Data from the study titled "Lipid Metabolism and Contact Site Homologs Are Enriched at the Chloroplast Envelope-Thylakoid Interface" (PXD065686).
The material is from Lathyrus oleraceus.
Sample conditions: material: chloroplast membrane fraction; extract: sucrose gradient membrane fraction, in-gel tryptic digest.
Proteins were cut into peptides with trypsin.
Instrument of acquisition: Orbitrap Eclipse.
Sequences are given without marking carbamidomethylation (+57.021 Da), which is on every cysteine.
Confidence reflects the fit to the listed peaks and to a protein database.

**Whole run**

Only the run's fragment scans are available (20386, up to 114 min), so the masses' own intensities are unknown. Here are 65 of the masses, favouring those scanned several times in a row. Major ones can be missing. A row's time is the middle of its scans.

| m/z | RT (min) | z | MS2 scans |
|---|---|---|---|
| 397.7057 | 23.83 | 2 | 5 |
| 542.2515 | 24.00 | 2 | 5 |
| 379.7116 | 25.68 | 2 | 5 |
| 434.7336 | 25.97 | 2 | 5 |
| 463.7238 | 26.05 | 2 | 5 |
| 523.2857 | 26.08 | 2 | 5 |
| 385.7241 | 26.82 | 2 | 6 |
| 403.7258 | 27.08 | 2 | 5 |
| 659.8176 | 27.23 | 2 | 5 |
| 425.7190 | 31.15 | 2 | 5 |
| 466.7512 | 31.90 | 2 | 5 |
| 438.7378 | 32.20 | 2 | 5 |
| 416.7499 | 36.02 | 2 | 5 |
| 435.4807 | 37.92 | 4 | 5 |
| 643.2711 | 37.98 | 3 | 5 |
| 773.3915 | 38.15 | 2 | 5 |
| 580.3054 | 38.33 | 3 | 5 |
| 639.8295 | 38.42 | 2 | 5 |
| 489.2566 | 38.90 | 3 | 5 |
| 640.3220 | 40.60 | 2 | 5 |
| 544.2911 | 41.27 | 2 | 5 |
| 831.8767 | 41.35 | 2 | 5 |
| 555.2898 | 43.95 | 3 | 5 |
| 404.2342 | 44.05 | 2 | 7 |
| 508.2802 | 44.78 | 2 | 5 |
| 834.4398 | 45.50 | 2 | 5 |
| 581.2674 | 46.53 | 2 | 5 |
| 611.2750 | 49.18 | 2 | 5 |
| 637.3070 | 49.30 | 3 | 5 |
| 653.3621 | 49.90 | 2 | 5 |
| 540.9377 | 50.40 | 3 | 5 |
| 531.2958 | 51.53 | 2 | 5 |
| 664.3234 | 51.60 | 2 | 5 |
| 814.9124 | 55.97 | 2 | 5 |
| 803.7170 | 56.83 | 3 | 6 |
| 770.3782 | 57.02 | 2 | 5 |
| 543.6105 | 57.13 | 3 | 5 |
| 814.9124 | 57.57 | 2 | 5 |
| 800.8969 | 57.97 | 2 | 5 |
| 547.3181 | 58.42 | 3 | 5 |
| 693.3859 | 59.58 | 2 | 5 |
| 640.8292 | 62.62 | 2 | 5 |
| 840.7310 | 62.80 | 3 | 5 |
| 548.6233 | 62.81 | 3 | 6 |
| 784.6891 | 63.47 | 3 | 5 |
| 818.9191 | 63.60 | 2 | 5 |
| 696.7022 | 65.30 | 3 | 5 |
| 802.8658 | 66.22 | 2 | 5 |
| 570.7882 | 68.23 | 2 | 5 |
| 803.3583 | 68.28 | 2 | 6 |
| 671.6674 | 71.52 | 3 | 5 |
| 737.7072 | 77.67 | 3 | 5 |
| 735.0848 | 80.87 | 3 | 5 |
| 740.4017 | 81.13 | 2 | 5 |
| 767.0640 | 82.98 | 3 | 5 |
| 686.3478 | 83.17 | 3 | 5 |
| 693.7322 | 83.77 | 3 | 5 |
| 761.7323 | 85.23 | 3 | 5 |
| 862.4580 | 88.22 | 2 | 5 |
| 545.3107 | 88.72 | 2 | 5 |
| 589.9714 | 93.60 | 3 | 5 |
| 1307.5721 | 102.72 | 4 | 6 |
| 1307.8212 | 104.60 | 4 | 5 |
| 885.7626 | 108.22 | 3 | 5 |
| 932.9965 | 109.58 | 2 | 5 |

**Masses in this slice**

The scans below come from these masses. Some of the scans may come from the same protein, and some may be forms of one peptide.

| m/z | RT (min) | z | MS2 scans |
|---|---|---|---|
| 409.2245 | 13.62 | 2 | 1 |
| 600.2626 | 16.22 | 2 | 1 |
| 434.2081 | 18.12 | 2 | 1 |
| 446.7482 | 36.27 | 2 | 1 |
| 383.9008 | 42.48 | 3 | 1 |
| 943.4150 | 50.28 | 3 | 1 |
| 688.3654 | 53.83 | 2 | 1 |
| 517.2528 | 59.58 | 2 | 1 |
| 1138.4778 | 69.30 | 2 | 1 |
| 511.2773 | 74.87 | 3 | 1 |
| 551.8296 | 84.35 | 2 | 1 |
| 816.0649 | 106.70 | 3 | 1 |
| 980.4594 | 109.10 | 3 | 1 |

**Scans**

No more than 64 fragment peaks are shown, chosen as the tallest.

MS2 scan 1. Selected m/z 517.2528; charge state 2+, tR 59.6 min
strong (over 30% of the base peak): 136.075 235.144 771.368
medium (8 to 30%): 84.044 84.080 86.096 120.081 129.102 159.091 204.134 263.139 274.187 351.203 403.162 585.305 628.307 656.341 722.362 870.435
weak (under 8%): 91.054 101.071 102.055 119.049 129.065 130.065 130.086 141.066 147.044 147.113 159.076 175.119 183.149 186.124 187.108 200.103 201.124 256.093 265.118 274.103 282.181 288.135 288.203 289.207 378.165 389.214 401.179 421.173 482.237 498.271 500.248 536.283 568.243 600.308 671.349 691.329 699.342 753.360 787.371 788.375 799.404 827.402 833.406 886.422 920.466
Best candidate: YVDASFFGK, probability 0.99
From: Protein PLASTID TRANSCRIPTIONALLY ACTIVE 10 (KIW84_054056, A0A9D5AHM6)
Peaks accounted for:
y1: 147.113
y2: 204.134
y3: 351.203
y4: 498.271
y5: 585.305
y6: 656.341
y7: 771.368
y8: 870.435
b2: 263.139
b3: 378.165
y1-H2O: 129.102
y1-NH3: 130.086
y2-H2O: 186.124
y2-NH3: 187.108
y7-H2O: 753.360
a2: 235.144
int(AS-H2O): 141.066
int(AS): 159.076
int(DAS-H2O): 256.093
int(DAS): 274.103
int(DASF): 421.173
Imm-K-NH3: 84.080
Imm-F: 120.081
Imm-Y: 136.075

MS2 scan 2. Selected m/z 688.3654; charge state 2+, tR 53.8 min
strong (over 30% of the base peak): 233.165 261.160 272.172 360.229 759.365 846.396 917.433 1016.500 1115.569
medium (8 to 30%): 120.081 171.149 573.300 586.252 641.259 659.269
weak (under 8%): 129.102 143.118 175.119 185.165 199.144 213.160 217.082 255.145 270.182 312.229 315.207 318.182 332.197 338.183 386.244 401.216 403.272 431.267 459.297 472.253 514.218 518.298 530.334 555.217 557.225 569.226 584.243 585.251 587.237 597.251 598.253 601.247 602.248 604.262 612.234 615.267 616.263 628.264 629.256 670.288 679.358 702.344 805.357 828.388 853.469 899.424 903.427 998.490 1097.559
Best candidate: FLVVASGETAEPR, probability 0.99
From: indole-3-pyruvate monooxygenase (KIW84_031067, A0A9D5AZU3)
Peaks accounted for:
y1: 175.119
y2: 272.172
y3: 401.216
y4: 472.253
y5: 573.300
y6: 702.344
y7: 759.365
y8: 846.396
y9: 917.433
y10: 1016.500
y11: 1115.569
b2: 261.160
b3: 360.229
b4: 459.297
b5: 530.334
y2-NH3: 255.145
y8-H2O: 828.388
y9-H2O: 899.424
y10-H2O: 998.490
y11-H2O: 1097.559
a2: 233.165
parent-H2O²⁺: 679.358
int(VV-CO): 171.149
int(LV-CO): 185.165
int(VV): 199.144
int(LV): 213.160
int(VVA): 270.182
int(LVV): 312.229
Imm-F: 120.081

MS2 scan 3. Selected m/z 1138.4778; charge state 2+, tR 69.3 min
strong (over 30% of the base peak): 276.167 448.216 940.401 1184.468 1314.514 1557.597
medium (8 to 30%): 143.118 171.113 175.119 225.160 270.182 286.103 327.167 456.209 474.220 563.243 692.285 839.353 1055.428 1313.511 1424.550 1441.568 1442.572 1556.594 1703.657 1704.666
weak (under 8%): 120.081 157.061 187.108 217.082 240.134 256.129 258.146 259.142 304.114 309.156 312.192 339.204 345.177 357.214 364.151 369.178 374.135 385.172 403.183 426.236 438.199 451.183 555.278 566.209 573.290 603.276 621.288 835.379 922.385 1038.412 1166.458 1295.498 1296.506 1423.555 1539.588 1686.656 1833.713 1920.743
Best candidate: VAVSSEFDQEEDTFEDGDTR, probability 0.99
From: RNA-binding protein cp29b (KIW84_061957, A0A9D4W3X4)
Peaks accounted for:
y1: 175.119
y2: 276.167
y4: 448.216
y5: 563.243
y6: 692.285
y7: 839.353
y8: 940.401
y9: 1055.428
y10: 1184.468
y11: 1313.511
y12: 1441.568
y13: 1556.594
y14: 1703.657
b2: 171.113
b3: 270.182
b4: 357.214
b6: 573.290
b8: 835.379
y2-NH3: 259.142
y8-H2O: 922.385
y10-H2O: 1166.458
y11-H2O: 1295.498
y12-H2O: 1423.555
y12-NH3: 1424.550
y14-NH3: 1686.656
b4-H2O: 339.204
b5-H2O: 426.236
b6-H2O: 555.278
a2: 143.118
int(VS): 187.108
int(SE): 217.082
int(AVS-H2O): 240.134
int(AVS): 258.146
int(SSE-H2O): 286.103
int(SSE): 304.114
int(AVSS): 345.177
int(SEF): 364.151
int(VSSE): 403.183
int(SSEF): 451.183
Imm-F: 120.081
y11-H2O+i: 1296.506
y11+i: 1314.514

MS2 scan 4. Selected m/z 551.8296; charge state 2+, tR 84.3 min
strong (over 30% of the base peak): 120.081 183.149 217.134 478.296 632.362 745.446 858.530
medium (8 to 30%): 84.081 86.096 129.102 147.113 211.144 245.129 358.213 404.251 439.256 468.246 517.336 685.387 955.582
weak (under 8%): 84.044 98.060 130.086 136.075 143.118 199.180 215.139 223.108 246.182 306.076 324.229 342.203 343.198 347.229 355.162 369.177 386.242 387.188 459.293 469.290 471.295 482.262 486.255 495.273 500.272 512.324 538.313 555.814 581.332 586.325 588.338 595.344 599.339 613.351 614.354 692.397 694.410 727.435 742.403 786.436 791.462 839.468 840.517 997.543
Best candidate: FPIIDLGTVK, probability 0.99
From: indole-3-pyruvate monooxygenase (KIW84_031067, A0A9D5AZU3)
Peaks accounted for:
y1: 147.113
y2: 246.182
y3: 347.229
y4: 404.251
y5: 517.336
y6: 632.362
y7: 745.446
y8: 858.530
y9: 955.582
y9²⁺: 478.296
b2: 245.129
b3: 358.213
b4: 471.295
b5: 586.325
y1-H2O: 129.102
y1-NH3: 130.086
y4-H2O: 386.242
y6-H2O: 614.354
y7-H2O: 727.435
y8-H2O: 840.517
y9-H2O²⁺: 469.290
b8-H2O: 839.468
a2: 217.134
int(PI-CO): 183.149
int(PI): 211.144
int(PII): 324.229
int(IID): 342.203
int(DLGT): 387.188
int(PIID): 439.256
Imm-K-NH3: 84.081
Imm-L/I: 86.096
Imm-F: 120.081

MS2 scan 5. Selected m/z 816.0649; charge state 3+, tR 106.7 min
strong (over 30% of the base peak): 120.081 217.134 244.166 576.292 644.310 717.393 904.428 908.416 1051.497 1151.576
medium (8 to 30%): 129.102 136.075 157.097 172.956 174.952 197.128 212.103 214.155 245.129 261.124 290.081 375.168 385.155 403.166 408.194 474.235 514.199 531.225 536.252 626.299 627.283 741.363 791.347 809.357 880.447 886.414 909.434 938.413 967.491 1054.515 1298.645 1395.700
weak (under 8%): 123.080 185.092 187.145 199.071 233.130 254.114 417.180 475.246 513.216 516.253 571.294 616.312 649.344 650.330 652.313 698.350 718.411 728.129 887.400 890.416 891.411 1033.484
Best candidate: QICELPYFPFPSSYPNYVPK, probability 0.99
From: indole-3-pyruvate monooxygenase (KIW84_031067, A0A9D5AZU3)
Peaks accounted for:
y2: 244.166
y6: 717.393
y8: 967.491
y9: 1054.515
y10: 1151.576
y10²⁺: 576.292
y11: 1298.645
y12: 1395.700
y12²⁺: 698.350
b4: 531.225
b5: 644.310
b6: 741.363
b7: 904.428
b8: 1051.497
y1-H2O: 129.102
y8-H2O²⁺: 475.246
b3-NH3: 385.155
b4-H2O: 513.216
b4-NH3: 514.199
b5-H2O: 626.299
b5-NH3: 627.283
b7-H2O: 886.414
b7-NH3: 887.400
b8-H2O: 1033.484
a2: 214.155
a5: 616.312
int(PS-CO): 157.097
int(PS): 185.092
int(VP): 197.128
int(PN): 212.103
int(FP-CO): 217.134
int(PY-CO): 233.130
int(FP): 245.129
int(PY): 261.124
int(CE): 290.081
int(YPN): 375.168
int(ICE): 403.166
int(PYF): 408.194
int(PNYV): 474.235
int(ICEL): 516.253
int(PYFPF): 652.313
Imm-F: 120.081
Imm-Y: 136.075

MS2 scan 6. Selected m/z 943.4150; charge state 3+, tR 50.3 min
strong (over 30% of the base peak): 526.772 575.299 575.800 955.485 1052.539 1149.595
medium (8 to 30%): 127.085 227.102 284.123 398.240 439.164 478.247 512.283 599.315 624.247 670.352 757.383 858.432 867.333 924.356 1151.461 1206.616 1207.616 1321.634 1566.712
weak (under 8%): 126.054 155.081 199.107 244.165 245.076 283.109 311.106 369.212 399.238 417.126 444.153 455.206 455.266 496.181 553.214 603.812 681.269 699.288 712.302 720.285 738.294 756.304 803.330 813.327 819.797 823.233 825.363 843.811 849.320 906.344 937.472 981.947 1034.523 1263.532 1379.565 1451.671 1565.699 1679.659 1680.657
Best candidate: M[Oxidation]YQGGAGGEGPEIDEDGPPPTSASGGPGPK, probability 0.99
From: 70-kilodalton heat shock protein (KIW84_035566, A0A9D5B0W0)
Peaks accounted for:
y2: 244.165
y4: 398.240
y5: 455.266
y6: 512.283
y7: 599.315
y8: 670.352
y9: 757.383
y10: 858.432
y11: 955.485
y11²⁺: 478.247
y12: 1052.539
y12²⁺: 526.772
y13: 1149.595
y13²⁺: 575.299
y14: 1206.616
y14²⁺: 603.812
y15: 1321.634
y17: 1565.699
b2: 311.106
b3: 439.164
b4: 496.181
b5: 553.214
b6: 624.247
b7: 681.269
b8: 738.294
b9: 867.333
b10: 924.356
b13: 1263.532
b17: 1679.659
y11-H2O: 937.472
y12-H2O: 1034.523
b8-H2O: 720.285
b9-CH4SO: 803.330
b9-H2O: 849.320
b10-H2O: 906.344
a2: 283.109
int(GP-CO): 127.085
int(GP): 155.081
int(PT): 199.107
int(PE): 227.102
int(DE): 245.076
int(EGP): 284.123
int(DEDG): 417.126
int(PEIDED): 699.288
y13²⁺+i: 575.800
y14+i: 1207.616
y17+i: 1566.712

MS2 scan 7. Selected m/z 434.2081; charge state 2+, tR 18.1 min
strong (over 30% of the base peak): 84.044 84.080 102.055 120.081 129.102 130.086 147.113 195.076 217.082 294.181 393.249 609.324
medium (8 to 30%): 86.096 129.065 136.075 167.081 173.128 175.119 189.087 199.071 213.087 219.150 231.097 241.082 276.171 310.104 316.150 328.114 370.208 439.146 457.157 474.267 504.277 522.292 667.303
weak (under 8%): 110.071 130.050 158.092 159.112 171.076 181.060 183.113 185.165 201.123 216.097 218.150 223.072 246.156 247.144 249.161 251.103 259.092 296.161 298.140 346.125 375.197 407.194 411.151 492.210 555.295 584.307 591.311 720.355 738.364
Best candidate: EESEVFK, probability 0.99
From: GrpE protein homolog (KIW84_053944, A0A9D4WU13)
Peaks accounted for:
y1: 147.113
y2: 294.181
y3: 393.249
y4: 522.292
y5: 609.324
y6: 738.364
b2: 259.092
b3: 346.125
y1-H2O: 129.102
y1-NH3: 130.086
y2-H2O: 276.171
y4-H2O: 504.277
y5-H2O: 591.311
y5-H2O²⁺: 296.161
y6-H2O: 720.355
b2-H2O: 241.082
b3-H2O: 328.114
b4-H2O: 457.157
a1: 102.055
a2: 231.097
int(ES-CO): 189.087
int(ES-H2O): 199.071
int(ES): 217.082
int(VF-CO): 219.150
int(VF): 247.144
int(SEV-H2O): 298.140
int(SEV): 316.150
Imm-E-H2O: 84.044
Imm-K-NH3: 84.080
Imm-F: 120.081

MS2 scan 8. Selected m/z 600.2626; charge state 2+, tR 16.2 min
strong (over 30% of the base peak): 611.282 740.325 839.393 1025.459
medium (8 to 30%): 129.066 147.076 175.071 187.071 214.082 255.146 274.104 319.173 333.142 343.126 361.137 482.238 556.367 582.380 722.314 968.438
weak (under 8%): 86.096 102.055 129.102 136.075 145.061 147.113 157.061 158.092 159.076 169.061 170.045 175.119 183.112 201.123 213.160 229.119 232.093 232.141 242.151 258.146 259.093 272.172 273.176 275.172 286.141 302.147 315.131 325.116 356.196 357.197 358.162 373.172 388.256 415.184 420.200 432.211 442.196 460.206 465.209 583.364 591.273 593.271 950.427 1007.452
Best candidate: SSGEVEEYSGR, probability 0.99
From: indole-3-pyruvate monooxygenase (KIW84_031067, A0A9D5AZU3)
Peaks accounted for:
y1: 175.119
y2: 232.141
y3: 319.173
y4: 482.238
y5: 611.282
y6: 740.325
y7: 839.393
y7²⁺: 420.200
y8: 968.438
y9: 1025.459
b2: 175.071
b3: 232.093
b4: 361.137
b5: 460.206
y1-NH3: 158.092
y3-NH3: 302.147
y4-NH3: 465.209
y5-H2O: 593.271
y6-H2O: 722.314
y8-H2O: 950.427
y9-H2O: 1007.452
b2-H2O: 157.061
b3-H2O: 214.082
b4-H2O: 343.126
b5-H2O: 442.196
a2: 147.076
a4: 333.142
a5: 432.211
int(SG): 145.061
int(GE-CO): 159.076
int(GE-H2O): 169.061
int(GE): 187.071
int(EV-CO): 201.123
int(EV): 229.119
int(EE): 259.093
int(SGE): 274.104
int(GEV): 286.141
int(EVE): 358.162
int(SGEV): 373.172
int(GEVE): 415.184
Imm-E: 102.055
Imm-Y: 136.075

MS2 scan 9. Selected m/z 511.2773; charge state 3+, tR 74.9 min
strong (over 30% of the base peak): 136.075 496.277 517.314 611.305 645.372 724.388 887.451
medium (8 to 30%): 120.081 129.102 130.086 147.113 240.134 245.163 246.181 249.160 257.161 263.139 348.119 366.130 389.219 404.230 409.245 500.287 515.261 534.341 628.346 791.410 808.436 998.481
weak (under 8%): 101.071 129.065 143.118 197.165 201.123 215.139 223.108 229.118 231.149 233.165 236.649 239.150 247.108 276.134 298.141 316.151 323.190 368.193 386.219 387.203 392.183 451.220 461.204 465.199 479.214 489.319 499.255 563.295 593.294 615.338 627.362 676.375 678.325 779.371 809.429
Best candidate: KQFIQYLDSYVK, probability 0.99
From: indole-3-pyruvate monooxygenase (KIW84_031067, A0A9D5AZU3)
Peaks accounted for:
y1: 147.113
y2: 246.181
y3: 409.245
y4: 496.277
y5: 611.305
y6: 724.388
y7: 887.451
b2: 257.161
b3: 404.230
b4: 517.314
b5: 645.372
b5²⁺: 323.190
b6: 808.436
y1-H2O: 129.102
y1-NH3: 130.086
y5-H2O: 593.294
y8-NH3: 998.481
y8-H2O²⁺: 499.255
b2-H2O: 239.150
b2-NH3: 240.134
b2-H2O²⁺: 120.081
b3-H2O: 386.219
b3-NH3: 387.203
b4-NH3: 500.287
b5-H2O: 627.362
b5-NH3: 628.346
b6-NH3: 791.410
a4: 489.319
int(LD-CO): 201.123
int(LD): 229.118
int(YV): 263.139
int(QF): 276.134
int(LDS-H2O): 298.141
int(LDS): 316.151
int(DSY-H2O): 348.119
int(DSY): 366.130
int(QFI): 389.219
int(YLD): 392.183
int(DSYV): 465.199
int(YLDS): 479.214
Imm-Q: 101.071
Imm-Y: 136.075

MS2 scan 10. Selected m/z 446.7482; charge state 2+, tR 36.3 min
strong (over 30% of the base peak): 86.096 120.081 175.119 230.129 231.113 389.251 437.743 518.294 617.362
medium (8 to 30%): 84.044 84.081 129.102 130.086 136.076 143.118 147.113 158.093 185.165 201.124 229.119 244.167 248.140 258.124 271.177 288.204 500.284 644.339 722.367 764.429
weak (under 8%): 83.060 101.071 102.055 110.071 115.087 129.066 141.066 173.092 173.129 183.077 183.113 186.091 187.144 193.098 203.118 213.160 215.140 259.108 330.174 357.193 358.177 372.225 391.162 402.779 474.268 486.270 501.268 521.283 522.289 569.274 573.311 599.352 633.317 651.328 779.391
Best candidate: QFVETLR, probability 0.99
From: GrpE protein homolog (KIW84_053944, A0A9D4WU13)
Peaks accounted for:
y1: 175.119
y2: 288.204
y3: 389.251
y4: 518.294
y5: 617.362
y6: 764.429
y1-NH3: 158.093
y2-NH3: 271.177
y3-NH3: 372.225
y4-H2O: 500.284
y4-NH3: 501.268
y5-H2O: 599.352
b2-H2O: 258.124
b2-NH3: 259.108
b3-H2O: 357.193
b3-NH3: 358.177
a1: 101.071
a2: 248.140
parent-H2O²⁺: 437.743
int(TL-CO): 187.144
int(VE-CO): 201.124
int(TL): 215.140
int(VE): 229.119
Imm-E-H2O: 84.044
Imm-L/I: 86.096
Imm-E: 102.055
Imm-F: 120.081

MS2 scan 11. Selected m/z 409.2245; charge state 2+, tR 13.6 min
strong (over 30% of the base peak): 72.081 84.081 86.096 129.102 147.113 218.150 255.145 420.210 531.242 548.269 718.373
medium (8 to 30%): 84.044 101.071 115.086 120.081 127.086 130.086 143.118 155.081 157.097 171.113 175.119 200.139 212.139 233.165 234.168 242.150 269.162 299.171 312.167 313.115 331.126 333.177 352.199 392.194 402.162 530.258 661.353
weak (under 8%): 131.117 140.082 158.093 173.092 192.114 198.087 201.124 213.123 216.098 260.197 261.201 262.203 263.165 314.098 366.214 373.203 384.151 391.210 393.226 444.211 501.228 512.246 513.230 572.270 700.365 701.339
Best candidate: VGIQSDAK, probability 0.99
From: GrpE protein homolog (KIW84_053944, A0A9D4WU13)
Peaks accounted for:
y1: 147.113
y2: 218.150
y3: 333.177
y4: 420.210
y5: 548.269
y6: 661.353
y7: 718.373
b2: 157.097
y1-NH3: 130.086
y2-H2O: 200.139
y2-NH3: 201.124
y5-H2O: 530.258
y5-NH3: 531.242
y7-H2O: 700.365
a2: 129.102
int(GI-CO): 143.118
int(GI): 171.113
int(QS-H2O): 198.087
int(QS): 216.098
int(IQ): 242.150
int(GIQ): 299.171
int(QSD-H2O): 313.115
int(QSD): 331.126
int(QSDA): 402.162
int(IQSD): 444.211
Imm-V: 72.081
Imm-Q-NH3: 84.044
Imm-K-NH3: 84.081
Imm-L/I: 86.096
Imm-Q: 101.071

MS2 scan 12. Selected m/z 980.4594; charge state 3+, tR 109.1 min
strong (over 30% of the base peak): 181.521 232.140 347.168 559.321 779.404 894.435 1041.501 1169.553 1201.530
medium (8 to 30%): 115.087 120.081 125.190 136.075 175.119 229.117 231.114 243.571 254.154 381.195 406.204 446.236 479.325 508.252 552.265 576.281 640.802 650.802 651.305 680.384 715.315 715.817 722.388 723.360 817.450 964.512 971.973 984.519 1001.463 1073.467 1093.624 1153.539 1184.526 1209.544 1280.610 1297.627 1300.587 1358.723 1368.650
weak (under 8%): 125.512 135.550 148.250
Best candidate: GFGFVTM[Oxidation]SSAAEVEAAAQQFN[Deamidated]GYLVDGR, probability 0.99
From: RNA-binding protein cp29b (KIW84_061957, A0A9D4W3X4)
Peaks accounted for:
y1: 175.119
y2: 232.140
y3: 347.168
y4: 446.236
y5: 559.321
y6: 722.388
y7: 779.404
y8: 894.435
y9: 1041.501
y10: 1169.553
y11: 1297.627
y12: 1368.650
b5: 508.252
b12: 1201.530
b13: 1300.587
y10-H2O²⁺: 576.281
y11-NH3²⁺: 640.802
int(EV): 229.117
Imm-F: 120.081
Imm-Y: 136.075

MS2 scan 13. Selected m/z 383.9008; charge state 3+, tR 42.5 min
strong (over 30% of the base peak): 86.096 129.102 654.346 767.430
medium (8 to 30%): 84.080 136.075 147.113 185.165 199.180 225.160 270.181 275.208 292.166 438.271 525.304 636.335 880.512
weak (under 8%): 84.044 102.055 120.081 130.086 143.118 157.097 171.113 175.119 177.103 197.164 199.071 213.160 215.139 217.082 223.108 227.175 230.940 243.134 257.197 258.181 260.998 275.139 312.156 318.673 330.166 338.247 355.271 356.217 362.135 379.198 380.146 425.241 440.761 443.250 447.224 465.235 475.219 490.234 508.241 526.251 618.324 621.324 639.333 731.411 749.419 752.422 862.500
Best candidate: LGVLIESYKK, probability 0.99
From: GrpE protein homolog (KIW84_053944, A0A9D4WU13)
Peaks accounted for:
y1: 147.113
y2: 275.208
y3: 438.271
y4: 525.304
y5: 654.346
y6: 767.430
y7: 880.512
y7²⁺: 440.761
b2: 171.113
b3: 270.181
y1-H2O: 129.102
y1-NH3: 130.086
y2-H2O: 257.197
y2-NH3: 258.181
y5-H2O: 636.335
y5-H2O²⁺: 318.673
y6-H2O: 749.419
y7-H2O: 862.500
a2: 143.118
int(GV): 157.097
int(VL-CO): 185.165
int(ES-H2O): 199.071
int(LI-CO): 199.180
int(VL): 213.160
int(IE-CO): 215.139
int(ES): 217.082
int(LI): 227.175
int(IE): 243.134
int(YK): 292.166
int(IES-H2O): 312.156
int(IES): 330.166
int(LIE): 356.217
int(ESY-H2O): 362.135
int(SYK): 379.198
int(ESY): 380.146
int(LIES): 443.250
int(ESYK): 508.241
Imm-E-H2O: 84.044
Imm-K-NH3: 84.080
Imm-L/I: 86.096
Imm-E: 102.055
Imm-Y: 136.075

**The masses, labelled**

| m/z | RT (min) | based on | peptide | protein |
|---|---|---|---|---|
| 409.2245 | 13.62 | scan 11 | VGIQSDAK | GrpE protein homolog (A0A9D4WU13) |
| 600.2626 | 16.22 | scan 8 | SSGEVEEYSGR | indole-3-pyruvate monooxygenase (A0A9D5AZU3) |
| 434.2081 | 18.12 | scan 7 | EESEVFK | GrpE protein homolog (A0A9D4WU13) |
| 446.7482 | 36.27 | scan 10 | QFVETLR | GrpE protein homolog (A0A9D4WU13) |
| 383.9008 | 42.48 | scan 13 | LGVLIESYKK | GrpE protein homolog (A0A9D4WU13) |
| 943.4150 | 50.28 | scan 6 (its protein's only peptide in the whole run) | M[Oxidation]YQGGAGGEGPEIDEDGPPPTSASGGPGPK | 70-kilodalton heat shock protein (A0A9D5B0W0) (rests on one peptide) |
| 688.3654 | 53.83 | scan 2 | FLVVASGETAEPR | indole-3-pyruvate monooxygenase (A0A9D5AZU3) |
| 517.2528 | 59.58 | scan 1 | YVDASFFGK | Protein PLASTID TRANSCRIPTIONALLY ACTIVE 10 (A0A9D5AHM6) |
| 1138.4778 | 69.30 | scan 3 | VAVSSEFDQEEDTFEDGDTR | RNA-binding protein cp29b (A0A9D4W3X4) |
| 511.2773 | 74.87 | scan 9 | KQFIQYLDSYVK | indole-3-pyruvate monooxygenase (A0A9D5AZU3) |
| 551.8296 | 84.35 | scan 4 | FPIIDLGTVK | indole-3-pyruvate monooxygenase (A0A9D5AZU3) |
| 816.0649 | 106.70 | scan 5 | QICELPYFPFPSSYPNYVPK | indole-3-pyruvate monooxygenase (A0A9D5AZU3) |
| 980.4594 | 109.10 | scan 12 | GFGFVTM[Oxidation]SSAAEVEAAAQQFN[Deamidated]GYLVDGR | RNA-binding protein cp29b (A0A9D4W3X4) |

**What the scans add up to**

- Scans 2, 4, 5, 8 and 9: 5 peptides of indole-3-pyruvate monooxygenase (KIW84_031067, A0A9D5AZU3). These scans cover residues 69-100, 132-155 and 277-286 of its 396 residues.
- Scans 3 and 12: 2 peptides of RNA-binding protein cp29b (KIW84_061957, A0A9D4W3X4). These scans cover residues 58-77 and 125-152 of its 339 residues.
- Scans 7, 10, 11 and 13: 4 peptides of GrpE protein homolog (KIW84_053944, A0A9D4WU13). These scans cover residues 82-91, 154-161, 202-208 and 233-239 of its 294 residues.